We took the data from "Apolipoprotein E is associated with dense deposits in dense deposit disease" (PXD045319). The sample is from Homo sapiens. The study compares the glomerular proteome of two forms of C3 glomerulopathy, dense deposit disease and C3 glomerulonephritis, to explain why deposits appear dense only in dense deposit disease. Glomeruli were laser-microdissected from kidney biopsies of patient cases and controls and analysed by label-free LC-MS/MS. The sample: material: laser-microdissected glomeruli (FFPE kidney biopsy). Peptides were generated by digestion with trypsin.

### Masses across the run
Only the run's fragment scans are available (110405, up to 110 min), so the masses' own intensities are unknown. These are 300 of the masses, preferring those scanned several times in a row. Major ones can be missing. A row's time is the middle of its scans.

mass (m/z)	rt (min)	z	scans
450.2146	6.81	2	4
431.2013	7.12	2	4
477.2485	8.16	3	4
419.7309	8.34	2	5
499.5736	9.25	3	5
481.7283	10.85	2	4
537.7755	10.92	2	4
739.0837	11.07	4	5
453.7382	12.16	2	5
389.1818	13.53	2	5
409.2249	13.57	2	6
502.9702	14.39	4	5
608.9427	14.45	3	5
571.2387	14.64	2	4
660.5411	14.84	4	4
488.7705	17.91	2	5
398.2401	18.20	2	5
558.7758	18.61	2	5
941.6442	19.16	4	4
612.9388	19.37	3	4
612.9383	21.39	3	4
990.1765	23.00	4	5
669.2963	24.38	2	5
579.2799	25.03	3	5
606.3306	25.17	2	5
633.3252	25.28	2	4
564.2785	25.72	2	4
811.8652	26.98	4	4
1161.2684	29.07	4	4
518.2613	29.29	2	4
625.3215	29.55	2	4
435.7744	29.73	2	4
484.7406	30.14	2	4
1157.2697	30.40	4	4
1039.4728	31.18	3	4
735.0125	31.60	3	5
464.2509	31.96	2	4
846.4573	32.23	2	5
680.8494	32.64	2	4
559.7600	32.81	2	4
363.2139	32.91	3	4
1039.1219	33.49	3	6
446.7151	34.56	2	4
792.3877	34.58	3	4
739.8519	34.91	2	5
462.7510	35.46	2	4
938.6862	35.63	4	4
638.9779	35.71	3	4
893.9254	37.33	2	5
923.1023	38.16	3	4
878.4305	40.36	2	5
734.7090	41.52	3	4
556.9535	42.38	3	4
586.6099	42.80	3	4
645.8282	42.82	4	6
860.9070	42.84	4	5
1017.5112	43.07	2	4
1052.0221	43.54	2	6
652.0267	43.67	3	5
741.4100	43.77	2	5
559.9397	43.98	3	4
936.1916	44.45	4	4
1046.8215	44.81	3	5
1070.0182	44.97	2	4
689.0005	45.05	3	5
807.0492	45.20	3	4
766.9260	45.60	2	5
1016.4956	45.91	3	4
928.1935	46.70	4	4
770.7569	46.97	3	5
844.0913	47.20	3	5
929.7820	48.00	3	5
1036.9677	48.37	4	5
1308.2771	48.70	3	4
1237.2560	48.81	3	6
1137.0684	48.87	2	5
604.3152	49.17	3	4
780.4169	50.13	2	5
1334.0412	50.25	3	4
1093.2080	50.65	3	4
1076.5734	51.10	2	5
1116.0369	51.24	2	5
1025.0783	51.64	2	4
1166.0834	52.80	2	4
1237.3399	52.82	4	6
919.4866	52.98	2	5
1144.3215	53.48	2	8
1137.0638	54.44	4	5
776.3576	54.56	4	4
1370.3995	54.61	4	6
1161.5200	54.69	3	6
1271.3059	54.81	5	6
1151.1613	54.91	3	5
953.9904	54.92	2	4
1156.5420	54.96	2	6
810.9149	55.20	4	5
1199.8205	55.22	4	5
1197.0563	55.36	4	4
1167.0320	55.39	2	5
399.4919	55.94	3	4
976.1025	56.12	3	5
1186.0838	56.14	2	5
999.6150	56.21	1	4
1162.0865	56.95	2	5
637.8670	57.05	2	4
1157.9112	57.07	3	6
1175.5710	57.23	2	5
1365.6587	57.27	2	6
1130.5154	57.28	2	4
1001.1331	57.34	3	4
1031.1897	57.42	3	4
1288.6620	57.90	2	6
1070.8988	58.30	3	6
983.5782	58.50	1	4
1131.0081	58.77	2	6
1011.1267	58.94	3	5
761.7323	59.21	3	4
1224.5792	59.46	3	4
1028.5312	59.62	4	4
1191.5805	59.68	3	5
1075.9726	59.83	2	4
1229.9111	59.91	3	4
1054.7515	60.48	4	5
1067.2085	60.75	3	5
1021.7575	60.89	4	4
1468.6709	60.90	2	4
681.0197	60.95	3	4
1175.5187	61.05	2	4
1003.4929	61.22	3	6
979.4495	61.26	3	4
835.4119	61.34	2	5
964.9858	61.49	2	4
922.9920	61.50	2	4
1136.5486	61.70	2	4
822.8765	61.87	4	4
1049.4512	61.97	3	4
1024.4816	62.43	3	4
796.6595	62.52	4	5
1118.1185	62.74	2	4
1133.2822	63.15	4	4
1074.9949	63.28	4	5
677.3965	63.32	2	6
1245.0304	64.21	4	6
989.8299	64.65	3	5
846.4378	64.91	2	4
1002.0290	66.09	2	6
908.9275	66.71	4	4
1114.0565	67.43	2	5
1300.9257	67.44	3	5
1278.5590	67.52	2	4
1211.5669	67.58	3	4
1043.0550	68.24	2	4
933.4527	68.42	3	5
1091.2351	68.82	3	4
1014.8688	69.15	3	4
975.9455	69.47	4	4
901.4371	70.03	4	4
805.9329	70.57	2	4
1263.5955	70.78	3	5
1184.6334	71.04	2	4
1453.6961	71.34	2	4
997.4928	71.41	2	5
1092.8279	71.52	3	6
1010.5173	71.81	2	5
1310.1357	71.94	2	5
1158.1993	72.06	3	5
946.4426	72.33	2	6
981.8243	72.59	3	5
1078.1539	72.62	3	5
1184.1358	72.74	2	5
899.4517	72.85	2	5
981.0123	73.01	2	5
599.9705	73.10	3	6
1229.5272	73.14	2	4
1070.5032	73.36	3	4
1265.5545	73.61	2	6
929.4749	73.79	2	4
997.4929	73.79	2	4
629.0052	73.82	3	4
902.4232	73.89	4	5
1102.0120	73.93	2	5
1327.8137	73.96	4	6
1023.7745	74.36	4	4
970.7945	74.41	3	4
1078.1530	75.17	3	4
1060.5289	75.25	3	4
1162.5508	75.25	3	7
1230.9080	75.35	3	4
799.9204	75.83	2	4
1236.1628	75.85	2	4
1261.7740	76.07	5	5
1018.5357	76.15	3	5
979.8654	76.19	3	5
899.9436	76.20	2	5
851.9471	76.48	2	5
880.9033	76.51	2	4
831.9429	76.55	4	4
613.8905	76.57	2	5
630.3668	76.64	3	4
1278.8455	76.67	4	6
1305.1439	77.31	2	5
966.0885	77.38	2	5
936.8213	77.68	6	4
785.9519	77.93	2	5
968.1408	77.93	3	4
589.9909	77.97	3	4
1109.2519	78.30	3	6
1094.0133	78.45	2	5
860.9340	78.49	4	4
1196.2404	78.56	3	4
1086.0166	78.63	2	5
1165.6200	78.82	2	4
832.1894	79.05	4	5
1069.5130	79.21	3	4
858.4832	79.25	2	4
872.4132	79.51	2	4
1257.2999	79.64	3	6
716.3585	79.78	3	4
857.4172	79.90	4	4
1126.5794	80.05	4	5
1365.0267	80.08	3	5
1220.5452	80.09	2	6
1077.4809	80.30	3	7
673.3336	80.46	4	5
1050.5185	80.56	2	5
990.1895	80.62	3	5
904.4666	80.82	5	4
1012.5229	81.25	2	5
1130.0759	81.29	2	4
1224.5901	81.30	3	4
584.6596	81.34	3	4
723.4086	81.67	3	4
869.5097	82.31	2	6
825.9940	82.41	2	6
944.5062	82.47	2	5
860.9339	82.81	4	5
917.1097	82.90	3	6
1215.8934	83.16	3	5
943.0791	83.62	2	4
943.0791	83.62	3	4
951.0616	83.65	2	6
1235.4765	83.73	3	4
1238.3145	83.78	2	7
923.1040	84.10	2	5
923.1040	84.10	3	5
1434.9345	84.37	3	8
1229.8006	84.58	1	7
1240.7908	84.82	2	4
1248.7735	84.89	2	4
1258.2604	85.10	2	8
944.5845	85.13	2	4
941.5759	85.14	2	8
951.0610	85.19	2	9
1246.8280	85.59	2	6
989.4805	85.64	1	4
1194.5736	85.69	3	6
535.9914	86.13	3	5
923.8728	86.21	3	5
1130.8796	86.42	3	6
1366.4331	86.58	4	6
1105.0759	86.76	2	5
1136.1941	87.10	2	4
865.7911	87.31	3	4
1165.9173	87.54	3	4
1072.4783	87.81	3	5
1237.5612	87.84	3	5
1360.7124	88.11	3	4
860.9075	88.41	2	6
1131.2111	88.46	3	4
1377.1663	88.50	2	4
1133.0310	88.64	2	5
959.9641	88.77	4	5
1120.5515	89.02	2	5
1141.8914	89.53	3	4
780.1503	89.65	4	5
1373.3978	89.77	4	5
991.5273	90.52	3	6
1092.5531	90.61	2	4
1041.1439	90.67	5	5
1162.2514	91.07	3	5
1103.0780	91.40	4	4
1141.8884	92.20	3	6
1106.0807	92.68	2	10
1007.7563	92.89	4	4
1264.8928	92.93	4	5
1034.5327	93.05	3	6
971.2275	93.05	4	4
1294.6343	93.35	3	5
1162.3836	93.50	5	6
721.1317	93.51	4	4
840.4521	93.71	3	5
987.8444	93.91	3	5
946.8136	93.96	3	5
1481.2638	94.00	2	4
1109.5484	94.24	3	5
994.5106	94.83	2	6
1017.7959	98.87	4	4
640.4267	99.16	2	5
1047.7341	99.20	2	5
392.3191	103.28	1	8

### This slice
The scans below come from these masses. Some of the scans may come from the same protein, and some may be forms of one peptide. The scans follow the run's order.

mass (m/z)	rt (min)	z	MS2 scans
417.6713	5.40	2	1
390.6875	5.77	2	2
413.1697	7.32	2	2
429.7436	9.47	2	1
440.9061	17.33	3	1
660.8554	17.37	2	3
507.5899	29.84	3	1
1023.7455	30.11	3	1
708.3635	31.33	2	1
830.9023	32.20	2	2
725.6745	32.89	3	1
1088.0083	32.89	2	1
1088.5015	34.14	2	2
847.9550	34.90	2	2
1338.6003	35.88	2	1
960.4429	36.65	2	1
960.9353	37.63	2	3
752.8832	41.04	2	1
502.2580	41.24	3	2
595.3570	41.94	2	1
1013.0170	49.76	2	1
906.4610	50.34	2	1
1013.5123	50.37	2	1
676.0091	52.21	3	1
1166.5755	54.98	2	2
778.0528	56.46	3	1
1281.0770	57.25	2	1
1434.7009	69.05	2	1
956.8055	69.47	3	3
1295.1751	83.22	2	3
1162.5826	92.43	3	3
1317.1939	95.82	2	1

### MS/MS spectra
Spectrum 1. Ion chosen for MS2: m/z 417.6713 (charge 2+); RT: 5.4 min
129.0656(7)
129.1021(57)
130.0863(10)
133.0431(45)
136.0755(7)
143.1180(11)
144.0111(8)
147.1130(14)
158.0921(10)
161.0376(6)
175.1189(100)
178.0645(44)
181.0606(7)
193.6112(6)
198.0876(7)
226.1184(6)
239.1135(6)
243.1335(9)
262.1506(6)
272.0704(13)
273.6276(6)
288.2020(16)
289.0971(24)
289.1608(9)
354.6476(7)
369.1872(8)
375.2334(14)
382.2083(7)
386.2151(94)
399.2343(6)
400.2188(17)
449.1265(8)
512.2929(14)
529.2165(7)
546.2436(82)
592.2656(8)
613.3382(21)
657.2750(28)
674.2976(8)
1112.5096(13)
Explained peaks: y1 +R (175.1189); y3 +GG (289.1608); y4 +P (386.2151); y4^2 (193.6112); y5 +C(+57.02) (546.2436); y5^2 (273.6276); y6 +Q (674.2976); b2 +C(+57.02)Q (289.0971); b3 +C(+57.02) (449.1265); y1-NH3 (158.0921); y4-NH3 (369.1872); y5-NH3 (529.2165); y6-NH3 (657.2750); b2-NH3 (272.0704); a1 (133.0431)
Likeliest peptide: C(+57.02)QC(+57.02)PGGR
Match confidence: 99%

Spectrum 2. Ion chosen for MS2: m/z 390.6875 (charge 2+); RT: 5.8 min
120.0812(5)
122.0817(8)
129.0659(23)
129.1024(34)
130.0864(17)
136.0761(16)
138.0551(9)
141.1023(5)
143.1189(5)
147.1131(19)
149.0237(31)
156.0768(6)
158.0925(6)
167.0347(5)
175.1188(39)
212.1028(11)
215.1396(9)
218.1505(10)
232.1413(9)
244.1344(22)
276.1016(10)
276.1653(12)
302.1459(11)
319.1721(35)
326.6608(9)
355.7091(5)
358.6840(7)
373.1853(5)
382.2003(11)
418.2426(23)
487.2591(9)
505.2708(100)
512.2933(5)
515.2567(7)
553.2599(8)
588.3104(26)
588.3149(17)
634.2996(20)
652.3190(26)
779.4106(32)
Explained peaks: y1 +R (175.1188); y2 +G (232.1413); y3 +S (319.1721); y4 +V (418.2426); y5 +S (505.2708); y6 +M(+15.99) (652.3190); y6^2 (326.6608); b2 +GA (129.0659); b3 +M(+15.99) (276.1016); y1-NH3 (158.0925); y3-NH3 (302.1459); y5-H2O (487.2591); y5-H2O^2 (244.1344); y6-CH4SO (588.3104); y6-H2O (634.2996); b3-CH4SO (212.1028)
Likeliest peptide: GAM(+15.99)SVSGR
Match confidence: 99%

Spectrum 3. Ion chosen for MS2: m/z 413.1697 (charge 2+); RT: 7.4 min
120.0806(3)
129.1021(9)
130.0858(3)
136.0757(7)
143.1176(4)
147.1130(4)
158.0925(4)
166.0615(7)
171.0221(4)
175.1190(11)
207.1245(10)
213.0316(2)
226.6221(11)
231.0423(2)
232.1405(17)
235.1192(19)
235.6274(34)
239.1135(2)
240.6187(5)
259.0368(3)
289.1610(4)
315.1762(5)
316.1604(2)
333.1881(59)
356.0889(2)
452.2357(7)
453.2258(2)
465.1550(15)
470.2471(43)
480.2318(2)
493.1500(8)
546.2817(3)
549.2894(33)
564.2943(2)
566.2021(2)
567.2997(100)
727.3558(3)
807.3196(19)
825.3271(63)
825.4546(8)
Explained peaks: y1 +R (175.1190); y2 +G (232.1405); y3 +T (333.1881); y4 +H (470.2471); y4^2 (235.6274); y5 +P (567.2997); b2 +C(+39.99)D (259.0368); b3 +P (356.0889); b4 +H (493.1500); y1-NH3 (158.0925); y3-H2O (315.1762); y3-NH3 (316.1604); y4-H2O (452.2357); y4-H2O^2 (226.6221); y5-H2O (549.2894); a2 (231.0423); a4 (465.1550); parent (825.3271); internal-PH-CO (207.1245); internal-PH (235.1192); internal-HT (239.1135)
Likeliest peptide: C(+39.99)DPHTGR
Match confidence: 75%

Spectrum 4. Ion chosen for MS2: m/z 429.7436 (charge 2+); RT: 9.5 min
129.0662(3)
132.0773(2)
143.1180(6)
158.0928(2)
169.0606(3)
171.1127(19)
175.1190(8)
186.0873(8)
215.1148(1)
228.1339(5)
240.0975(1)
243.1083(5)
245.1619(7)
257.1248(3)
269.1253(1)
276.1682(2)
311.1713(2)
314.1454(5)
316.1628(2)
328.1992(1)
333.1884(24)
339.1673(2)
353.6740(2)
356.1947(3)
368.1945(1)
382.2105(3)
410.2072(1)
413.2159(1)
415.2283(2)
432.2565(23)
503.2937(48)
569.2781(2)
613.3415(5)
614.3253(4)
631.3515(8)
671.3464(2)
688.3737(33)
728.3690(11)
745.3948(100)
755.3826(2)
Explained peaks: y1 +R (175.1190); y2 +T (276.1682); y3 +G (333.1884); y4 +V (432.2565); y5 +A (503.2937); y6 +Q (631.3515); y7 +G (688.3737); y8 +G (745.3948); b2 +LG (171.1127); b3 +G (228.1339); b4 +Q (356.1947); y1-NH3 (158.0928); y3-NH3 (316.1628); y4-NH3 (415.2283); y6-H2O (613.3415); y6-NH3 (614.3253); y7-NH3 (671.3464); y8-NH3 (728.3690); b4-NH3 (339.1673); b5-NH3 (410.2072); a2 (143.1180); a4 (328.1992); internal-GQ (186.0873); internal-GGQ (243.1083); internal-GQA (257.1248); internal-GGQA (314.1454)
Likeliest peptide: LGGQAVGTR
Match confidence: 99%

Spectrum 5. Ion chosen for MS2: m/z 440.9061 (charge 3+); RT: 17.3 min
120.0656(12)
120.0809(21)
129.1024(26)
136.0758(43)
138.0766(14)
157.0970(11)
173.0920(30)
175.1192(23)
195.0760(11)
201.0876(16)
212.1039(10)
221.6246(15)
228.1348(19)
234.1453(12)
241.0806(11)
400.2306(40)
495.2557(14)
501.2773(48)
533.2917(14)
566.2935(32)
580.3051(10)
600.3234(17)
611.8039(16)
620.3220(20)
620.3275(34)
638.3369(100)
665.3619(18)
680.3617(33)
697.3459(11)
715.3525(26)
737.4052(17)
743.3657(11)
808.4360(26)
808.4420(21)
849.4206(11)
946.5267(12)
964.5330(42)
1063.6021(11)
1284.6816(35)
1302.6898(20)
Explained peaks: y1 +R (175.1192); y3 +PQ (400.2306); y4 +T (501.2773); y5 +H (638.3369); y6 +V (737.4052); y7 +A (808.4420); y9 +GV (964.5330); y10 +V (1063.6021); y5-H2O (620.3275); y9-H2O (946.5267); b2-NH3 (241.0806); b5-H2O (495.2557); b6-H2O (566.2935); b7-H2O (665.3619); internal-VG-CO (129.1024); internal-VG (157.0970); internal-GVA (228.1348)
Likeliest peptide: QEVGVAVHTPQR
Match confidence: 99%

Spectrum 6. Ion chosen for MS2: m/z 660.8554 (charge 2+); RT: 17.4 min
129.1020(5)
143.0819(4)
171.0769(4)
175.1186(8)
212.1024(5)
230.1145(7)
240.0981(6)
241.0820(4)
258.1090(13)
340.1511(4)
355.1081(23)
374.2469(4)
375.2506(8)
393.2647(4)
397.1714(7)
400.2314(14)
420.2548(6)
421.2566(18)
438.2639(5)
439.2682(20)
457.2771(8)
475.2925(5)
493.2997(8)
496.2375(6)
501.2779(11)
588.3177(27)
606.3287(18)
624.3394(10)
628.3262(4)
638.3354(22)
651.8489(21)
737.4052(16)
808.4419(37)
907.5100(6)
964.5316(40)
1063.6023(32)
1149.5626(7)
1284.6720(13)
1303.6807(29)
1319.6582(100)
Same neutral mass as scan 5, in a different charge state and at about the same time. Shared peaks include scan 5's y1, y3, y4, y5, y6, y7, y9 and y10.
Explained peaks: y1 +R (175.1186); y3 +PQ (400.2314); y4 +T (501.2779); y5 +H (638.3354); y6 +V (737.4052); y7 +A (808.4419); y8 +V (907.5100); y9 +G (964.5316); y10 +V (1063.6023); b2 +QE (258.1090); y11-NH3^2 (588.3177); b2-H2O (240.0981); b2-NH3 (241.0820); b3-NH3 (340.1511); b4-NH3 (397.1714); b5-NH3 (496.2375); a2 (230.1145); parent-H2O^2 (651.8489)
Likeliest peptide: QEVGVAVHTPQR
Match confidence: 99%

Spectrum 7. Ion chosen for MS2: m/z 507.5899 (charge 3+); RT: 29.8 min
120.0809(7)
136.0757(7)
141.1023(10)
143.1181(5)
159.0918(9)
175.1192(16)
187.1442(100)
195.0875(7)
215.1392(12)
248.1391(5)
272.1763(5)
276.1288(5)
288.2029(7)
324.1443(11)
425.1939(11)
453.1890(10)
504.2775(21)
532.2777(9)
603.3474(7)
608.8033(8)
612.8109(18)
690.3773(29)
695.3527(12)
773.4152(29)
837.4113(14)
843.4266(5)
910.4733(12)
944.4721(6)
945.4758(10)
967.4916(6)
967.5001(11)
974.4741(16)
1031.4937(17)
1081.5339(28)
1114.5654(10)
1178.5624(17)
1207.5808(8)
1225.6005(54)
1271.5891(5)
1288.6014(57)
Explained peaks: y1 +R (175.1192); y4 +TVE (504.2775); y5 +V (603.3474); y6 +S (690.3773); y7 +M(+15.99) (837.4113); y8 +H (974.4741); y9 +G (1031.4937); y10 +F (1178.5624); b2 +TL (215.1392); y7-CH4SO (773.4152); y8-CH4SO (910.4733); y9-CH4SO (967.4916); y10-CH4SO (1114.5654); y11-H2O (1288.6014); a2 (187.1442); internal-GH (195.0875); immonium F (120.0809)
Likeliest peptide: TLQFGHM(+15.99)SVTVER
Match confidence: 99%

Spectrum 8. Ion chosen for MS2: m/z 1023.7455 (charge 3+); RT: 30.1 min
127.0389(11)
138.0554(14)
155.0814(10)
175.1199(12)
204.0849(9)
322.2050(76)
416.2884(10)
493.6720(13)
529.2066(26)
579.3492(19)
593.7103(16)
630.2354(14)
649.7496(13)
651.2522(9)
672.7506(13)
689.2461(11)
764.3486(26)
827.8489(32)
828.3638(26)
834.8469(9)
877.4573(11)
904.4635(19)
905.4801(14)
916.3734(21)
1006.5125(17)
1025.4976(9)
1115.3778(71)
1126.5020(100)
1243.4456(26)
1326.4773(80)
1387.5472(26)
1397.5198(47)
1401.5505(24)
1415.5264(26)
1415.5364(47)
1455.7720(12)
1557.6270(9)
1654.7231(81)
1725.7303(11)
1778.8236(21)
Explained peaks: y4 (630.2354); y7 +TGQ (916.3734); y9 +PL (1126.5020); y11 +C(+57.02)D (1401.5505); y13 +GV (1557.6270); y14 +P (1654.7231); y14^2 (827.8489); y15 +A (1725.7303); b5 (689.2461); b7^2 +C(+57.02)H (493.6720); b8 +E (1115.3778); b9^2 +A (593.7103); b10 +G (1243.4456); b11^2 +T (672.7506); b12 +A (1415.5264); b15^2 +PGV (834.8469); b11-H2O (1326.4773); b12-H2O (1397.5198); internal-PG (155.0814); internal-PGVC(+57.02)D (529.2066)
Likeliest peptide: C(+57.02)RPC(+57.02)DC(+57.02)HEAGTAPGVC(+57.02)DPLTGQC(+57.02)YC(+57.02)K
Match confidence: 90%

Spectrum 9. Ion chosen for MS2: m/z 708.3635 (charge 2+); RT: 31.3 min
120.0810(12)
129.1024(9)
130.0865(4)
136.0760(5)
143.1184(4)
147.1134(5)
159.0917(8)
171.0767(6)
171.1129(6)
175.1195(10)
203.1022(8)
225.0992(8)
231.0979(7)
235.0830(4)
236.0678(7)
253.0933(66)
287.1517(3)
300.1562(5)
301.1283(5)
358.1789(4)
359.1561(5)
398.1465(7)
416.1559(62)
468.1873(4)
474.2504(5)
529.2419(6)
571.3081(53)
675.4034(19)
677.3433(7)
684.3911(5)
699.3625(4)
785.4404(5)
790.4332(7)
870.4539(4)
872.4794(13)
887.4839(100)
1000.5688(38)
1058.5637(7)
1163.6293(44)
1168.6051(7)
Explained peaks: y1 +R (175.1195); y5 (675.4034); y6 +D (790.4332); y7 +P (887.4839); y8 +L (1000.5688); y9 +Y (1163.6293); b2 +DH (253.0933); b3 +Y (416.1559); b4 +L (529.2419); y7-NH3 (870.4539); b2-H2O (235.0830); b3-H2O (398.1465); a2 (225.0992); parent-H2O^2 (699.3625); internal-HY (301.1283); immonium Y (136.0760)
Likeliest peptide: DHYLPDLHHLR
Match confidence: 99%
Looks chimeric with: TEQWSTLPPETK (2+, m/z 708.85): y1 (147.1134); b2 (231.0979); b3 (359.1561); y5 (571.3081); y6 (684.3911); y7 (785.4404)

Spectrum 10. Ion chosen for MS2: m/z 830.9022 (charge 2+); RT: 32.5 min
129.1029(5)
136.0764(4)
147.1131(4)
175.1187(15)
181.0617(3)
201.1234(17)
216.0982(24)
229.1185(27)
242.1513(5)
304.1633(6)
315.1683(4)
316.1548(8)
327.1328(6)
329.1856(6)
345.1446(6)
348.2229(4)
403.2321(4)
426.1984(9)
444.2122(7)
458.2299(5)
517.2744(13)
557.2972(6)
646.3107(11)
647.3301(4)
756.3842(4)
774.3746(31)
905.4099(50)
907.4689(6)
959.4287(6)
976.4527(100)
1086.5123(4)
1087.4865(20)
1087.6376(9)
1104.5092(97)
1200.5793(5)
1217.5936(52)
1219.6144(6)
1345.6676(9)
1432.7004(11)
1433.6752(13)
Explained peaks: y1 +R (175.1187); y2 +E (304.1633); y3 +V (403.2321); y4 +N (517.2744); y5 +E (646.3107); y6 +Q (774.3746); y7 +M (905.4099); y8 +A (976.4527); y9 +Q (1104.5092); y10 +L (1217.5936); y11 +Q (1345.6676); y12 +S (1432.7004); b2 +VQ(+0.98) (229.1185); b3 +S (316.1548); b4 +Q (444.2122); b5 +L (557.2972); b7 +QA (756.3842); y8-NH3 (959.4287); y9-H2O (1086.5123); y9-NH3 (1087.4865); y10-NH3 (1200.5793); b4-H2O (426.1984); a2 (201.1234); internal-SQ (216.0982); internal-QL (242.1513)
Likeliest peptide: VQ(+0.98)SQLQAMQENVER
Match confidence: 98%

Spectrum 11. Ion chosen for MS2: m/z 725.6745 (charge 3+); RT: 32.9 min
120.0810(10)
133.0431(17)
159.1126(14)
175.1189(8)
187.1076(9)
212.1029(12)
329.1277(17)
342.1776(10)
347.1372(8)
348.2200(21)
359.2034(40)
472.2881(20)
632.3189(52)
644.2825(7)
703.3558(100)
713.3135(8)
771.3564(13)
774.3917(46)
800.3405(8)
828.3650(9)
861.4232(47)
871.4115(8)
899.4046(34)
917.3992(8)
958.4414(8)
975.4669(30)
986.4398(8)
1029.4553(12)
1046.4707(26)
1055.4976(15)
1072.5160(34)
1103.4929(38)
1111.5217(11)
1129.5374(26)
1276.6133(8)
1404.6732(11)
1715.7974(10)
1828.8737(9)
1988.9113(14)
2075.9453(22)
Explained peaks: y1 +R (175.1189); y3 +PS (359.2034); y4 +L (472.2881); y5 +C(+57.02) (632.3189); y6 +A (703.3558); y7 +A (774.3917); y8 +S (861.4232); y9 +N (975.4669); y10 +P (1072.5160); y11 +G (1129.5374); y12 +F (1276.6133); y14 +GA (1404.6732); y17 +SSH (1715.7974); y18 +I (1828.8737); y19 +C(+57.02) (1988.9113); y20 +S (2075.9453); b2 +VS (187.1076); b3 +C(+57.02) (347.1372); b8 (828.3650); b9 +A (899.4046); b10 +F (1046.4707); b11 +G (1103.4929); y3-NH3 (342.1776); y9-NH3 (958.4414); y10-NH3 (1055.4976); y11-H2O (1111.5217); y19-NH3^2 (986.4398); b3-H2O (329.1277); a2 (159.1126); a9 (871.4115); internal-PN (212.1029); immonium F (120.0810); immonium C(cam) (133.0431)
Likeliest peptide: VSC(+57.02)ISSHGAFGPNSAAC(+57.02)LPSR
Match confidence: 99%

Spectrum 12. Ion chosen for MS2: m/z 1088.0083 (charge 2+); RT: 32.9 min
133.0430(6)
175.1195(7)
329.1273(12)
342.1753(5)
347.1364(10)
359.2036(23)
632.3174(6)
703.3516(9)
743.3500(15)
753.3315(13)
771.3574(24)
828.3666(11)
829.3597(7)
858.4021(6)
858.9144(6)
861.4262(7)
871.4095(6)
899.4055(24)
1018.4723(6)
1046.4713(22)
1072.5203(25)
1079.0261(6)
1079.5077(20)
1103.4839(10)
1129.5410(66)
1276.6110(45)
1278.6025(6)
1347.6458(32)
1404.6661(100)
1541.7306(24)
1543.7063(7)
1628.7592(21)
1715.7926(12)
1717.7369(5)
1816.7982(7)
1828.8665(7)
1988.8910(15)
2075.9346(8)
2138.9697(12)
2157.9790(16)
The same neutral mass as scan 11, in a different charge state and at about the same time. Shared peaks include that scan's y10, y11, y12, y14, y17, y18, y19 and y20.
Explained peaks: y1 +R (175.1195); y3 +PS (359.2036); y5 +C(+57.02)L (632.3174); y6 +A (703.3516); y8 +SA (861.4262); y10 +PN (1072.5203); y11 +G (1129.5410); y12 +F (1276.6110); y13 +A (1347.6458); y14 +G (1404.6661); y15 +H (1541.7306); y16 +S (1628.7592); y17 +S (1715.7926); y17^2 (858.4021); y18 +I (1828.8665); y19 +C(+57.02) (1988.8910); y20 +S (2075.9346); b3 +VSC(+57.02) (347.1364); b8 (828.3666); b9 +A (899.4055); b10 +F (1046.4713); b11 +G (1103.4839); b16 (1543.7063); b18 +C(+57.02)L (1816.7982); y3-NH3 (342.1753); b3-H2O (329.1273); b7-H2O (753.3315); a9 (871.4095); a10 (1018.4723); parent-NH3^2 (1079.5077); immonium C(cam) (133.0430)
Likeliest peptide: VSC(+57.02)ISSHGAFGPNSAAC(+57.02)LPSR
Match confidence: 99%

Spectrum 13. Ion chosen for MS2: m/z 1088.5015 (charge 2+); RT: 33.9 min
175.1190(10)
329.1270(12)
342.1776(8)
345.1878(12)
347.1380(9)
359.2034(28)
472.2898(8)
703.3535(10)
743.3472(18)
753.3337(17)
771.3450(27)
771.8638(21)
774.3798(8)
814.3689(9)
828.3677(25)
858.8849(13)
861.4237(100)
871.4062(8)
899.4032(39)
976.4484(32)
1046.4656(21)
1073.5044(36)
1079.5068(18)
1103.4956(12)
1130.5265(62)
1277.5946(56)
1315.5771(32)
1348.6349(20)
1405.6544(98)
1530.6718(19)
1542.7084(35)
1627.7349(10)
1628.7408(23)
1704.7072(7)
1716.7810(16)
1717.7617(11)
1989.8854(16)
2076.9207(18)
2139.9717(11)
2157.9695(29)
Relative to scan 12, the neutral mass is about 0.99 Da heavier. Shared peaks include that scan's b8, b9, b10, b11, y1, y3, y6 and y8. Shifted by that mass: that scan's y10 to 1073.5044, y11 to 1130.5265, y12 to 1277.5946, y13 to 1348.6349, y14 to 1405.6544.
Explained peaks: y1 +R (175.1190); y3 +PS (359.2034); y4 +L (472.2898); y6 +AC(+57.02) (703.3535); y8 +SA (861.4237); y9 +N(+0.98) (976.4484); y10 +P (1073.5044); y11 +G (1130.5265); y12 +F (1277.5946); y13 +A (1348.6349); y14 +G (1405.6544); y15 +H (1542.7084); y15^2 (771.8638); y17 +SS (1716.7810); y17^2 (858.8849); y19 +C(+57.02)I (1989.8854); y20 +S (2076.9207); b3 +VSC(+57.02) (347.1380); b7 (771.3450); b8 +G (828.3677); b9 +A (899.4032); b10 +F (1046.4656); b11 +G (1103.4956); b13 +PN(+0.98) (1315.5771); b17 (1704.7072); y3-NH3 (342.1776); b3-H2O (329.1270); b7-H2O (753.3337); a7 (743.3472); a9 (871.4062)
Likeliest peptide: VSC(+57.02)ISSHGAFGPN(+0.98)SAAC(+57.02)LPSR
Match confidence: 99%

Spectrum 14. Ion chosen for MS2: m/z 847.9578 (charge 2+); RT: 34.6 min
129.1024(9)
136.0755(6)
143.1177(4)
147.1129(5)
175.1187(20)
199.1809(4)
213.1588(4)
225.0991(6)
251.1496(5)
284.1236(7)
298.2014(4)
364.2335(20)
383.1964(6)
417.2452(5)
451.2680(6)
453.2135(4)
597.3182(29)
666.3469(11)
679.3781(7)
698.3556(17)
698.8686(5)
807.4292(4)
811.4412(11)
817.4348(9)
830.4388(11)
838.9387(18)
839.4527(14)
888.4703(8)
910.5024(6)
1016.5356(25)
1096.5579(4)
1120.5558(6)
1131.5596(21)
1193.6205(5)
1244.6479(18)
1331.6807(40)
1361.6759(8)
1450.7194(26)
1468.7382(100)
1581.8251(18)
Explained peaks: y1 +R (175.1187); y3 +LE (417.2452); y6 +K(+14.02)EE (817.4348); y7 +A (888.4703); y8 +Q (1016.5356); y9 +D (1131.5596); y10 +L (1244.6479); y11 +S (1331.6807); y11^2 (666.3469); y12 +H (1468.7382); y13 +L (1581.8251); b3 +LLH (364.2335); b4 +S (451.2680); b6 +LD (679.3781); b7 +Q (807.4292); y12-H2O (1450.7194); a2 (199.1809); parent-NH3^2 (839.4527); internal-HS (225.0991); internal-LH (251.1496)
Likeliest peptide: LLHSLDQAK(+14.02)EELER
Match confidence: 60%
Next best: LLHSLDQAKE(+14.02)ELER 15%; LLHSLDQAKEE(+14.02)LER 15%
Localization is not certain.

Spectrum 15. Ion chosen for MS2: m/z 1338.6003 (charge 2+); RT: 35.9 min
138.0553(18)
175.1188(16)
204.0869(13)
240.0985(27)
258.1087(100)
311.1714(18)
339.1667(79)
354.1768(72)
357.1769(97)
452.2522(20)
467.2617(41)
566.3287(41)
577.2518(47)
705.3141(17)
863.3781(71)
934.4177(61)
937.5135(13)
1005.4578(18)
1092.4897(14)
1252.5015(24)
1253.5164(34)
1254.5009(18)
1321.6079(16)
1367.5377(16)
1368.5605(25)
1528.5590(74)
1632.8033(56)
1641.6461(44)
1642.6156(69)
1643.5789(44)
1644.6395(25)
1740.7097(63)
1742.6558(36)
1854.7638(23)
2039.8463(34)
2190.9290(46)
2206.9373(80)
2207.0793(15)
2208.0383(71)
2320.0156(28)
Explained peaks: y1 +R (175.1188); y5 (577.2518); y6 +Q (705.3141); y8 +GT (863.3781); y9 +A (934.4177); y10 +A (1005.4578); y11 +S (1092.4897); y12 +C(+57.02) (1252.5015); y13 +D (1367.5377); y15 +NC(+57.02) (1641.6461); y16 +V (1740.7097); y21 (2206.9373); y22 +L (2320.0156); b2 +EQ (258.1087); b3 +V (357.1769); b2-H2O (240.0985); b3-H2O (339.1667); b4-H2O (452.2522); internal-PAGQ (354.1768); internal-PAGQI (467.2617); internal-PAGQIV (566.3287)
Likeliest peptide: EQVLPAGQIVNC(+57.02)DC(+57.02)SAAGTQGNAC(+57.02)R
Match confidence: 99%

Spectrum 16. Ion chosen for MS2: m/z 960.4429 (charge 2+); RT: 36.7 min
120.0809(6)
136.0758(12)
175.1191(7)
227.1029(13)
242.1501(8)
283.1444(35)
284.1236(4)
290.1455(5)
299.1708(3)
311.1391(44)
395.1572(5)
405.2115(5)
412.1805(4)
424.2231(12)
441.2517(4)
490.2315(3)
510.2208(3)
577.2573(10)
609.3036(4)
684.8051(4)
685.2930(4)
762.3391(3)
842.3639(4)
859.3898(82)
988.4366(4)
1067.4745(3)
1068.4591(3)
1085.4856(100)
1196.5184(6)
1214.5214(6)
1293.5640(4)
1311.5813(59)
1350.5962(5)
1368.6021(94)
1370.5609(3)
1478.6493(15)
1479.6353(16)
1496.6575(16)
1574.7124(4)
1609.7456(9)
Explained peaks: y1 +R (175.1191); y2 +D (290.1455); y5 +GTE (577.2573); y7 +GQ (762.3391); y8 +P (859.3898); y9 +E (988.4366); y10 +P (1085.4856); y11 +E (1214.5214); y12 +P (1311.5813); y13 +G (1368.6021); y13^2 (684.8051); y14 +Q (1496.6575); y15 +L (1609.7456); b2 +FY (311.1391); b3 +L (424.2231); b5 +QG (609.3036); y8-NH3 (842.3639); y10-H2O (1067.4745); y10-NH3 (1068.4591); y11-H2O (1196.5184); y12-H2O (1293.5640); y13-H2O (1350.5962); y14-H2O (1478.6493); y14-NH3 (1479.6353); a2 (283.1444); internal-PE (227.1029); internal-LQ (242.1501); internal-GPE (284.1236); internal-LQG (299.1708); internal-YLQ (405.2115); internal-QGPE (412.1805); immonium F (120.0809); immonium Y (136.0758)
Likeliest peptide: FYLQGPEPEPGQGTEDR
Match confidence: 99%

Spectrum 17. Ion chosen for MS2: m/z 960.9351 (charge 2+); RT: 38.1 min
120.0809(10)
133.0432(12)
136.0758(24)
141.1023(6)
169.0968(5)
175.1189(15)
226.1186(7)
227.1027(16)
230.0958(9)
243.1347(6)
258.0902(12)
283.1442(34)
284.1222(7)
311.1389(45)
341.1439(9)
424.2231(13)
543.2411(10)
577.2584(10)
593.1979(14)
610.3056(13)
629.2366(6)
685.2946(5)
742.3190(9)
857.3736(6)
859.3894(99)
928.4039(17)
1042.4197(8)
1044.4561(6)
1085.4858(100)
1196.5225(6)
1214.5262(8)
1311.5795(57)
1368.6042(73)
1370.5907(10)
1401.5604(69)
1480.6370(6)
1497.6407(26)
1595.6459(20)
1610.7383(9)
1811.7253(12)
Compared with scan 16, this peptide measures about 0.98 Da heavier. Recurring here: scan 16's b3, y1, y5, y8, y10, y11, y12 and y13. Shifted by that mass: that scan's y14 to 1497.6407, y15 to 1610.7383.
Explained peaks: y1 +R (175.1189); y5 (577.2584); y8 +PGQ (859.3894); y10 +PE (1085.4858); y10^2 (543.2411); y11 +E (1214.5262); y12 +P (1311.5795); y13 +G (1368.6042); y14 +Q(+0.98) (1497.6407); y15 +L (1610.7383); b2 +FY (311.1389); b3 +L (424.2231); y11-H2O (1196.5225); a2 (283.1442); internal-PE (227.1027); internal-LQ(+0.98) (243.1347); internal-Q(+0.98)GP (284.1222); immonium F (120.0809); immonium Y (136.0758)
Likeliest peptide: FYLQ(+0.98)GPEPEPGQGTEDR
Match confidence: 99%

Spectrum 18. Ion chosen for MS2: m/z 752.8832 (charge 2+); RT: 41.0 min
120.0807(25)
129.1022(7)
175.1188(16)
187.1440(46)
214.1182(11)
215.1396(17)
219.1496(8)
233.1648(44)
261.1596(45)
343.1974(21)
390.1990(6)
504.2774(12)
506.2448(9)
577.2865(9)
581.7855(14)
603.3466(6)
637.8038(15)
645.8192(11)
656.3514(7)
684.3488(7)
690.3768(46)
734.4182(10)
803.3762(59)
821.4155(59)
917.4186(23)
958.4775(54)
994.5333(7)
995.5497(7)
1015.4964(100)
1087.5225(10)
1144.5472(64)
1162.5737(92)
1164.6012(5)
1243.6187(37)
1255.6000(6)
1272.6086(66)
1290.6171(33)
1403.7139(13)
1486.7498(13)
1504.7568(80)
Against scan 7, this peptide measures about 16.00 Da lighter. The peaks in common include scan 7's b2, y1, y4, y5 and y6. Shifted by that mass: that scan's y7 to 821.4155, y8 to 958.4775, y9 to 1015.4964, y10 to 1162.5737.
Explained peaks: y1 +R (175.1188); y4 +TVE (504.2774); y5 +V (603.3466); y6 +S (690.3768); y7 +M (821.4155); y8 +H (958.4775); y9 +G (1015.4964); y10 +F (1162.5737); y10^2 (581.7855); y11 +Q (1290.6171); y11^2 (645.8192); y12 +L (1403.7139); b2 +TL (215.1396); b3 +Q (343.1974); b6 +FGH (684.3488); y10-H2O (1144.5472); y11-H2O (1272.6086); a2 (187.1440); a6 (656.3514); parent (1504.7568); immonium F (120.0807)
Likeliest peptide: TLQFGHMSVTVER
Match confidence: 99%

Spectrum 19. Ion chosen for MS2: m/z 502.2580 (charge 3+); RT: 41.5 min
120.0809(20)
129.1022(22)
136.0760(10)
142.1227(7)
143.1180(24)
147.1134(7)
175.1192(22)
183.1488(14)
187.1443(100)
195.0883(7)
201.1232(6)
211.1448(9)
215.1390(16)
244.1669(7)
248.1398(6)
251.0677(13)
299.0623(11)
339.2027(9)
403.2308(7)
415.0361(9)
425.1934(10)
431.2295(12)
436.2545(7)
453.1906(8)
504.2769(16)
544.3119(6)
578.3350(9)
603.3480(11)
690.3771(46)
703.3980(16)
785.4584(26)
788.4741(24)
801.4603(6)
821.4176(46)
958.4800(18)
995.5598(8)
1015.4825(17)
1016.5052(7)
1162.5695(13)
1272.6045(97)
Same neutral mass as scan 18, in a different charge state and at about the same time. Recurring here: scan 18's b2, y1, y4, y5, y6, y7, y8 and y10.
Explained peaks: y1 +R (175.1192); y3 +VE (403.2308); y4 +T (504.2769); y5 +V (603.3480); y6 +S (690.3771); y7 +M (821.4176); y8 +H (958.4800); y10 +FG (1162.5695); b2 +TL (215.1390); y11-H2O (1272.6045); a2 (187.1443); internal-GH (195.0883); internal-VT (201.1232); immonium F (120.0809)
Likeliest peptide: TLQFGHMSVTVER
Match confidence: 99%

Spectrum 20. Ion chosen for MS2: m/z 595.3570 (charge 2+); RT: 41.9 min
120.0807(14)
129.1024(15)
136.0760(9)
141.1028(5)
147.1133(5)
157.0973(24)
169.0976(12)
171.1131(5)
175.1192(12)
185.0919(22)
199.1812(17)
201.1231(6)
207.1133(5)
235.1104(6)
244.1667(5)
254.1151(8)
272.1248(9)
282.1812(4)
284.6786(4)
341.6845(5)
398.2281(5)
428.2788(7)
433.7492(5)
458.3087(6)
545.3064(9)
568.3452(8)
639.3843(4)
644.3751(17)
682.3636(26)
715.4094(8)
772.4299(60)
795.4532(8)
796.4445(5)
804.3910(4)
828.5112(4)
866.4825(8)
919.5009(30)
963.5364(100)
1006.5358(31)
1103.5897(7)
Explained peaks: y1 +R (175.1192); y4 +EQL (545.3064); y5 +H (682.3636); y5^2 (341.6845); y6 +I (795.4532); y6^2 (398.2281); y7 +A (866.4825); y7^2 (433.7492); y8 +P (963.5364); a2 (199.1812); internal-LPA (282.1812)
Likeliest peptide: LLPAIHEQLR
Match confidence: 99%

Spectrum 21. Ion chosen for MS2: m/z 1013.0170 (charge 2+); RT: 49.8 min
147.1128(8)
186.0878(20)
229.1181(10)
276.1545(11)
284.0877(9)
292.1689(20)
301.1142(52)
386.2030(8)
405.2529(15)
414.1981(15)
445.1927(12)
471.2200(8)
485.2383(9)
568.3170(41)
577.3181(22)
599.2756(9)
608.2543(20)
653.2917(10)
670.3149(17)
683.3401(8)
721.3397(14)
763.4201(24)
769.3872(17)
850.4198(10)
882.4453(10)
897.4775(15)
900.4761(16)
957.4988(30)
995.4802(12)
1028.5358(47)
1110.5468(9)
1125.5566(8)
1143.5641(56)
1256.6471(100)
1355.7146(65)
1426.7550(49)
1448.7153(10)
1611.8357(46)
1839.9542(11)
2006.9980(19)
Explained peaks: y1 +K (147.1128); y2 +E (276.1545); y5 +STL (577.3181); y7 +SV (763.4201); y8 +H (900.4761); y9 +G (957.4988); y10 +A (1028.5358); y11 +D (1143.5641); y12 +L (1256.6471); y13 +V (1355.7146); y14 +A (1426.7550); y16 +GQ (1611.8357); y18 +DL (1839.9542); b2 +GQ (186.0878); b3 +D (301.1142); b4 +L (414.1981); b5 +G (471.2200); b6 +Q (599.2756); b7 +A (670.3149); b8 +V (769.3872); b12 (1125.5566); b15 +HSV (1448.7153); b3-NH3 (284.0877); b7-NH3 (653.2917); a4 (386.2030); internal-DL (229.1181)
Likeliest peptide: GQDLGQAVLDAGHSVSTLEK
Match confidence: 99%

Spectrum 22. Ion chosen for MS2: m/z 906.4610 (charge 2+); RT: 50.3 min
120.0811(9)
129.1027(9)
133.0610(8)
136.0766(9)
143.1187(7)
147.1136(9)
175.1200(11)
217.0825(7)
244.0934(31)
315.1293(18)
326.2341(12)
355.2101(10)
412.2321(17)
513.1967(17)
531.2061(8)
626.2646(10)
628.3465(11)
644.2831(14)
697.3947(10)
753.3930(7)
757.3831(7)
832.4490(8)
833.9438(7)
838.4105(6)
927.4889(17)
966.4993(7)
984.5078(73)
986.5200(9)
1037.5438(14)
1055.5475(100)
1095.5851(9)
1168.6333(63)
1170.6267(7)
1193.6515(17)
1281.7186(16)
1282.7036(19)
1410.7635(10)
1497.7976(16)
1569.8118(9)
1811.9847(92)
Explained peaks: y1 +K (147.1136); y3 +HA (355.2101); y4 +G (412.2321); y7 +ATL (697.3947); y9 +TE (927.4889); y10 +G (984.5078); y11 +A (1055.5475); y12 +L (1168.6333); y13 +L (1281.7186); y14 +Q(+0.98) (1410.7635); y15 +S (1497.7976); b2 +DQ (244.0934); b3 +A (315.1293); b5 +SQ(+0.98) (531.2061); b6 +L (644.2831); b7 +L (757.3831); y1-H2O (129.1027); y10-H2O (966.4993); y11-H2O (1037.5438); b5-H2O (513.1967); internal-SQ(+0.98) (217.0825)
Likeliest peptide: DQASQ(+0.98)LLAGTEATLGHAK
Match confidence: 99%

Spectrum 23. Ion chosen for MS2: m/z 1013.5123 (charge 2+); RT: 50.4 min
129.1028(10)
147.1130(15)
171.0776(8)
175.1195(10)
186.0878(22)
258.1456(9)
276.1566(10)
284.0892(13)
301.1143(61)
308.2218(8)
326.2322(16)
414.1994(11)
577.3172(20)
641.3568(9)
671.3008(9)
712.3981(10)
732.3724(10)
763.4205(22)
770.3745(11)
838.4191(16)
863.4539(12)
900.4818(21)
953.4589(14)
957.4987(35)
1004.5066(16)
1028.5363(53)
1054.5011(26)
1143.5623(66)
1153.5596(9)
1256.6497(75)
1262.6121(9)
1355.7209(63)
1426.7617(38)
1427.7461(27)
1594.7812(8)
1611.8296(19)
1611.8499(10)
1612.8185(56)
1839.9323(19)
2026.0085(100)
Relative to scan 21, this peptide measures about 0.99 Da heavier. Recurring here: scan 21's y7, y8, y9, y10, y11, y12, y13 and y14. Shifted by that mass: that scan's b7 to 671.3008, b8 to 770.3745, y16 to 1612.8185.
Explained peaks: y1 +K (147.1130); y2 +E (276.1566); y5 +STL (577.3172); y7 +SV (763.4205); y8 +H (900.4818); y9 +G (957.4987); y10 +A (1028.5363); y11 +D (1143.5623); y12 +L (1256.6497); y13 +V (1355.7209); y14 +A (1426.7617); y16 +GQ(+0.98) (1612.8185); y17^2 +L (863.4539); b2 +GQ (186.0878); b3 +D (301.1143); b4 +L (414.1994); b7 +GQ(+0.98)A (671.3008); b8 +V (770.3745); y1-H2O (129.1028); y2-H2O (258.1456); b3-NH3 (284.0892); parent-H2O^2 (1004.5066); parent (2026.0085)
Likeliest peptide: GQDLGQ(+0.98)AVLDAGHSVSTLEK
Match confidence: 95%

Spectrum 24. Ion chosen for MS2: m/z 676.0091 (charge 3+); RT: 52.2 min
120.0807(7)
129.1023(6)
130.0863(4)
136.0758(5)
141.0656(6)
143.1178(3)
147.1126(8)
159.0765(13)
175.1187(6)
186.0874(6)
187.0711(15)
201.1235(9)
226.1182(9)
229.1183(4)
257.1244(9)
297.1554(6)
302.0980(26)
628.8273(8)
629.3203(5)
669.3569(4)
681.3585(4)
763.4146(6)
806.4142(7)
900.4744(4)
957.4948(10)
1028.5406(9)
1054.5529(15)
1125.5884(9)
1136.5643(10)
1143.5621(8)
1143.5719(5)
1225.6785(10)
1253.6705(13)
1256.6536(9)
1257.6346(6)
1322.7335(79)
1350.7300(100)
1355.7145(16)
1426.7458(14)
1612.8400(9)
The same neutral mass as scan 23, at another charge, but 2 min later. A modification may sit on another residue here, which would move the fragments between the two sites. Recurring here: scan 23's y7, y8, y9, y10, y11, y12, y13 and y14.
Explained peaks: y1 +K (147.1126); y7 (763.4146); y8 +H (900.4744); y9 +G (957.4948); y10 +A (1028.5406); y11 +D (1143.5621); y12 +L (1256.6536); y12^2 (628.8273); y13 +V (1355.7145); y14 +A (1426.7458); y16^2 +GQ (806.4142); b2 +GQ(+0.98) (187.0711); b3 +D (302.0980); y1-H2O (129.1023); y1-NH3 (130.0863); y13-H2O^2 (669.3569); a2 (159.0765); internal-GQA (257.1244)
Likeliest peptide: GQ(+0.98)DLGQAVLDAGHSVSTLEK
Match confidence: 95%

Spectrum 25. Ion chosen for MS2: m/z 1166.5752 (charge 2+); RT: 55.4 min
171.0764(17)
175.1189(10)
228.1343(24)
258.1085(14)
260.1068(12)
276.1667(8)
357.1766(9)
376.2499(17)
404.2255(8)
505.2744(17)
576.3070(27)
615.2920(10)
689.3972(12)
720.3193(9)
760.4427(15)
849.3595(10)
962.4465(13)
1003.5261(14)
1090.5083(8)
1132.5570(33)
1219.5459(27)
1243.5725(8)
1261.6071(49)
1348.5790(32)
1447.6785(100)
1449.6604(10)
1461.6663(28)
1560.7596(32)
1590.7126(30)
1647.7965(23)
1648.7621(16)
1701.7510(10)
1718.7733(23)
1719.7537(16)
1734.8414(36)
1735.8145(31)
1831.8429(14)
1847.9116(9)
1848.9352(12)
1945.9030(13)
Explained peaks: y1 +R (175.1189); y2 +T (276.1667); y3 +Q (404.2255); y4 +T (505.2744); y5 +A (576.3070); y6 +L (689.3972); y9 +NQ(+0.98)A (1003.5261); y10 +E (1132.5570); y11 +E (1261.6071); y12 +W (1447.6785); y13 +L (1560.7596); y14 +S (1647.7965); y15 +S (1734.8414); y16 +L (1847.9116); b2 +VQ (228.1343); b3 +E (357.1766); internal-QE (258.1085)
Likeliest peptide: VQEQLSSLWEENQ(+0.98)ALATQTR
Match confidence: 55%
Next best: VQEQLSSLWEEN(+0.98)QALATQTR 45%
Localization is not certain.

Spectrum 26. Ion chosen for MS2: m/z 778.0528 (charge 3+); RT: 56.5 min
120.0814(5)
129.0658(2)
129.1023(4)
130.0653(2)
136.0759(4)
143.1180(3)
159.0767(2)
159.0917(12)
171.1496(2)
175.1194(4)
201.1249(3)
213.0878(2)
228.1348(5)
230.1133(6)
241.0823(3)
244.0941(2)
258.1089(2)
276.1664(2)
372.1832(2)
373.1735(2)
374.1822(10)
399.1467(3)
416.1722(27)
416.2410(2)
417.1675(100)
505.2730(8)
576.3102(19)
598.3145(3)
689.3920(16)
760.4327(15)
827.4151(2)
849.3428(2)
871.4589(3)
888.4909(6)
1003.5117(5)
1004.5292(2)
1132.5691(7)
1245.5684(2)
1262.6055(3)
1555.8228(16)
Explained peaks: y1 +R (175.1194); y2 +T (276.1664); y4 +TQ (505.2730); y5 +A (576.3102); y6 +L (689.3920); y7 +A (760.4327); y8 +Q (888.4909); y9 +N(+0.98) (1003.5117); y10 +E (1132.5691); b2 +VQ (228.1348); b5 +EQL (598.3145); y8-NH3 (871.4589); immonium W (159.0917)
Likeliest peptide: VQEQLSSLWEEN(+0.98)QALATQTR
Match confidence: 98%

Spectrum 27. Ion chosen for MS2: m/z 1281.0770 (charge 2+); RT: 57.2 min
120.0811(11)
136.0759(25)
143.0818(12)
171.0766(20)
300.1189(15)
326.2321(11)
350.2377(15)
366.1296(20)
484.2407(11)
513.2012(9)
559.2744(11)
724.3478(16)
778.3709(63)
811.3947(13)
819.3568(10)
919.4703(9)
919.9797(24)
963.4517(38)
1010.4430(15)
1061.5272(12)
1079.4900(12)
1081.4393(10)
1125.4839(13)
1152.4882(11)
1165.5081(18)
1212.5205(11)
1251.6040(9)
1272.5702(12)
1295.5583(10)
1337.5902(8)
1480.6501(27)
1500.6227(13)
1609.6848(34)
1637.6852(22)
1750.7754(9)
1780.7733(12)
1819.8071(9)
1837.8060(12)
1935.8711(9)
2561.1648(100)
Explained peaks: y7 (724.3478); y8 +S (811.3947); y10 +HI (1061.5272); y18 (1935.8711); b3 +SYD (366.1296); b4 +F (513.2012); b9 (1081.4393); b10 +A (1152.4882); b13 +QGY (1500.6227); b14 +H (1637.6852); b14^2 (819.3568); b15 +I (1750.7754); b16 +S (1837.8060); b16-H2O (1819.8071); a14 (1609.6848); parent-NH3^2 (1272.5702); internal-PSSSSL (559.2744); immonium F (120.0811); immonium Y (136.0759)
Likeliest peptide: SYDFISHC(+57.02)AAQGYHISPSSSSLF
Match confidence: 90%

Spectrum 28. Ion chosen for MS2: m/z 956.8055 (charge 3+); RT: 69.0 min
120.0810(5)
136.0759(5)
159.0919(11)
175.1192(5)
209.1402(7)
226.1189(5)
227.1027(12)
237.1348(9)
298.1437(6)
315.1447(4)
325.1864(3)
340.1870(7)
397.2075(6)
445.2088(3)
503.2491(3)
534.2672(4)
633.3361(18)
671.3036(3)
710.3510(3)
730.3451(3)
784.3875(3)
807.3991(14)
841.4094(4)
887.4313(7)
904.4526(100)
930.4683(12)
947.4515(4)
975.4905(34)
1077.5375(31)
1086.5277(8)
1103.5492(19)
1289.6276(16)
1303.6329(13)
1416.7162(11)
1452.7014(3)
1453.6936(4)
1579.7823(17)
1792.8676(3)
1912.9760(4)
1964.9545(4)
Explained peaks: y1 +R (175.1192); y6 (710.3510); y7 +P (807.3991); y8 +P (904.4526); y9 +A (975.4905); y10 +Q (1103.5492); y11 +W (1289.6276); y12 +Y (1452.7014); b2 +HV (237.1348); b5 +PEA (534.2672); b6 +V (633.3361); b9 +PEA (930.4683); b10 +F (1077.5375); b12 +PE (1303.6329); b13 +L (1416.7162); b14 +Y (1579.7823); b17 +WQA (1964.9545); y8-NH3 (887.4313); y10-NH3 (1086.5277); a2 (209.1402); internal-PE (227.1027); internal-WQ (315.1447); internal-PEL (340.1870); internal-VPEA (397.2075); internal-PEAF (445.2088); internal-PELY (503.2491); internal-PEAFPE (671.3036); immonium F (120.0810); immonium Y (136.0759); immonium W (159.0919); y12 13C (1453.6936)
Likeliest peptide: HVPEAVPEAFPELYWQAPPSYLGDR
Match confidence: 99%

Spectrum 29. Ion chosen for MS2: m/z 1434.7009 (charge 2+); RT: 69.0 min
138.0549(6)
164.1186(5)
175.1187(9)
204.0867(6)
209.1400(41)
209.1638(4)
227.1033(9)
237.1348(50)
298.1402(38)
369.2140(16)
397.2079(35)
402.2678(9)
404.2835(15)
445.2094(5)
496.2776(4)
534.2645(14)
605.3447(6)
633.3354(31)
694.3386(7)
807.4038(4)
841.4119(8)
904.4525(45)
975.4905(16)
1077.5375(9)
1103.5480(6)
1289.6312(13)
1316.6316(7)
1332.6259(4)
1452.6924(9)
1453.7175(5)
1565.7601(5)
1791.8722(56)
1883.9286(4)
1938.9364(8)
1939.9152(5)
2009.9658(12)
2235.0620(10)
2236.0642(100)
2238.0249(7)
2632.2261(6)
The same neutral mass as scan 28, at another charge and at about the same time. Shared peaks include that scan's b10, y1, y7, y8, y9, y10, y11 and y12.
Explained peaks: y1 +R (175.1187); y7 (807.4038); y8 +P (904.4525); y9 +A (975.4905); y10 +Q (1103.5480); y11 +W (1289.6312); y12 +Y (1452.6924); y15 +PEL (1791.8722); y16 +F (1938.9364); y17 +A (2009.9658); y19 +PE (2236.0642); y23^2 (1316.6316); b2 +HV (237.1348); b5 +PEA (534.2645); b6 +V (633.3354); b10 (1077.5375); b8-H2O (841.4119); a2 (209.1400); a6 (605.3447); internal-PE (227.1033); internal-PEA (298.1402); internal-VPEA (397.2079); internal-PEAF (445.2094)
Likeliest peptide: HVPEAVPEAFPELYWQAPPSYLGDR
Match confidence: 99%

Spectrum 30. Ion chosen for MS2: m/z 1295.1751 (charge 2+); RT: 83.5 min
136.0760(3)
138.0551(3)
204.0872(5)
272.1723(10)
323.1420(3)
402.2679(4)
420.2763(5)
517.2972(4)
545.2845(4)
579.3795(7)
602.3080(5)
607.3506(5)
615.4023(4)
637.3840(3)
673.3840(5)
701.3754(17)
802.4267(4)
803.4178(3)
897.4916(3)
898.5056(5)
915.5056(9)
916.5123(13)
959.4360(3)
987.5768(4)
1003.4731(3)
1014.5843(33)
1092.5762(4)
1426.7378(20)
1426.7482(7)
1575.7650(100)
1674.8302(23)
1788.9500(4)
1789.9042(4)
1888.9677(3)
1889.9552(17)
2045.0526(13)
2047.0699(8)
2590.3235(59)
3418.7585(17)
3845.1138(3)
Explained peaks: y2 +PR (272.1723); y13 (1575.7650); y14 +V (1674.8302); y16 +TL (1888.9677); y18 +GV (2045.0526); b4 (545.2845); b5 +G (602.3080); b6 +V (701.3754); b7 +T (802.4267); b8 +L (915.5056); b9 +V (1014.5843); b8-H2O (897.4916); a6 (673.3840)
Likeliest peptide: FFLHGVTLVPIEEFSPEFVEPR
Match confidence: 90%

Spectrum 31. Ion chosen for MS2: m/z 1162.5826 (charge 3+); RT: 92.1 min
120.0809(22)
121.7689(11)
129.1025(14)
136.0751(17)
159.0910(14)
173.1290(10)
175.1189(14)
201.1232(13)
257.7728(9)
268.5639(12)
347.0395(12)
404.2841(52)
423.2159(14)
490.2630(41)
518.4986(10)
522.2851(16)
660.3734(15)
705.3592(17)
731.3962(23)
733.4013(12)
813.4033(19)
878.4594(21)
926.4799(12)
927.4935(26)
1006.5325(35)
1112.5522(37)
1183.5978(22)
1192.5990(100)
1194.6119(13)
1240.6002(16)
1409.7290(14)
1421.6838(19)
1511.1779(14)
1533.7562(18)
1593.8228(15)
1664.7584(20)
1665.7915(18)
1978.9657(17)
Explained peaks: y1 +R (175.1189); y4 +SLD (490.2630); y6 +AV (660.3734); y7 +A (731.3962); y8 +F (878.4594); y9 +Q (1006.5325); y11 +GE (1192.5990); y15 (1664.7584); b3 +VHW (423.2159); b4 +V (522.2851); b6 +YQ (813.4033); b7 +L (926.4799); b9 +GE (1112.5522); b10 +A (1183.5978); b11 +G (1240.6002); internal-LS-CO (173.1290); internal-LS (201.1232); immonium F (120.0809); immonium Y (136.0751); immonium W (159.0910)
Likeliest peptide: VHWVYQLGEAGPAVLSIDEDIGEQFAAVSLDR as its M+1 isotope
Match confidence: 75%

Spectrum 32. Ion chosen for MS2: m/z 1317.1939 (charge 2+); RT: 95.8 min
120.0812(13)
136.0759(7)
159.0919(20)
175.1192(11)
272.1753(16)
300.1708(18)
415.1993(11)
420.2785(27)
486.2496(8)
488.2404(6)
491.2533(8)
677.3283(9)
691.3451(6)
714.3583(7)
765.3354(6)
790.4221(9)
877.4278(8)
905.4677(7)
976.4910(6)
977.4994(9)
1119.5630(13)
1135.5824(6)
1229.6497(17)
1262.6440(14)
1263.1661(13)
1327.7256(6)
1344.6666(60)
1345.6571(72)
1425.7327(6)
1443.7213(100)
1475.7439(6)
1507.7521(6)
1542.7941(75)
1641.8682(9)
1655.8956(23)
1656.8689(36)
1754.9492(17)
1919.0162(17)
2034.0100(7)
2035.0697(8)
Explained peaks: y1 +R (175.1192); y7 (905.4677); y11 (1344.6666); y12 +V (1443.7213); y13 +V (1542.7941); y14 +L (1655.8956); y15 +V (1754.9492); b2 +WL (300.1708); b3 +W (486.2496); b5 +LD (714.3583); b6 +Y (877.4278); b7 +V (976.4910); y4-NH3 (491.2533); y12-H2O (1425.7327); a2 (272.1753); internal-WLD (415.1993); immonium F (120.0812); immonium Y (136.0759); immonium W (159.0919); b7 13C (977.4994)
Likeliest peptide: WLWLDYVLVVPENVYSFGYLR as its M+2 isotope
Match confidence: 99%

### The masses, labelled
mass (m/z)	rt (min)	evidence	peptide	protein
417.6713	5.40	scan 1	C(+57.02)QC(+57.02)PGGR	LAMA5
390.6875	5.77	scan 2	GAM(+15.99)SVSGR	LAMA5
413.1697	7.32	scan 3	C(+39.99)DPHTGR (uncertain)	LAMA5 (or a close relative), if the peptide is right
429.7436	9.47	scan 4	LGGQAVGTR	LAMA5
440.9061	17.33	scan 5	QEVGVAVHTPQR	LAMA5
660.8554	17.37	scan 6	QEVGVAVHTPQR	LAMA5
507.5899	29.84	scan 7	TLQFGHM(+15.99)SVTVER	LAMA5
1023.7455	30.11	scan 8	C(+57.02)RPC(+57.02)DC(+57.02)HEAGTAPGVC(+57.02)DPLTGQC(+57.02)YC(+57.02)K	LAMA5
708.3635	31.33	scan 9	DHYLPDLHHLR	LAMA5
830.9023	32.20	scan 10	VQ(+0.98)SQLQAMQENVER	LAMA5
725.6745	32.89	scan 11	VSC(+57.02)ISSHGAFGPNSAAC(+57.02)LPSR	LAMA5
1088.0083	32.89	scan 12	VSC(+57.02)ISSHGAFGPNSAAC(+57.02)LPSR	LAMA5
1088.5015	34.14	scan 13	VSC(+57.02)ISSHGAFGPN(+0.98)SAAC(+57.02)LPSR	LAMA5
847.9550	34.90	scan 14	LLHSLDQAK(+14.02)EELER (site uncertain)	LAMA5
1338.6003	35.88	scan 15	EQVLPAGQIVNC(+57.02)DC(+57.02)SAAGTQGNAC(+57.02)R	LAMA5
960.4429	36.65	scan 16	FYLQGPEPEPGQGTEDR	LAMA5
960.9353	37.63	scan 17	FYLQ(+0.98)GPEPEPGQGTEDR	LAMA5
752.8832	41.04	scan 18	TLQFGHMSVTVER	LAMA5
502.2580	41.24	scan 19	TLQFGHMSVTVER	LAMA5
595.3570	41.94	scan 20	LLPAIHEQLR	LAMA5
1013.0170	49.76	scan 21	GQDLGQAVLDAGHSVSTLEK	LAMA5
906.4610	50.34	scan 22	DQASQ(+0.98)LLAGTEATLGHAK	LAMA5
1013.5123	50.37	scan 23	GQDLGQ(+0.98)AVLDAGHSVSTLEK	LAMA5
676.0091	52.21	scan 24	GQ(+0.98)DLGQAVLDAGHSVSTLEK	LAMA5
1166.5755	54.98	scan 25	VQEQLSSLWEENQ(+0.98)ALATQTR (site uncertain)	LAMA5
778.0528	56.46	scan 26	VQEQLSSLWEEN(+0.98)QALATQTR	LAMA5
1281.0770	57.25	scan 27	SYDFISHC(+57.02)AAQGYHISPSSSSLF	LAMA5
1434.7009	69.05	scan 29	HVPEAVPEAFPELYWQAPPSYLGDR	LAMA5
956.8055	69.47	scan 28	HVPEAVPEAFPELYWQAPPSYLGDR	LAMA5
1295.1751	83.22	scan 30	FFLHGVTLVPIEEFSPEFVEPR	LAMA5
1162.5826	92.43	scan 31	VHWVYQLGEAGPAVLSIDEDIGEQFAAVSLDR as its M+1 isotope (uncertain)	LAMA5, if the peptide is right
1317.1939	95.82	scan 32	WLWLDYVLVVPENVYSFGYLR as its M+2 isotope	LAMA5

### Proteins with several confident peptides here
- Scans 1, 2, 4, 5, 6, 7, 8, 9, 10, 11, 12, 13, 14, 15, 16, 17, 18, 19, 20, 21, 22, 23, 24, 25, 26, 27, 28, 29, 30 and 32: 20 peptides of Laminin subunit alpha-5 (LAMA5, O15230). These scans cover residues 483-507, 865-875, 938-945, 1122-1133, 1182-1224, 1370-1390, 1397-1419, 1574-1599, 1680-1704, 2117-2123, 2184-2193, 2250-2276, 2352-2371, 2443-2456, 2646-2659, 2669-2688, 2764-2780 and 2836-2848 of its 3695 residues. Scans 3 and 31 may belong here too.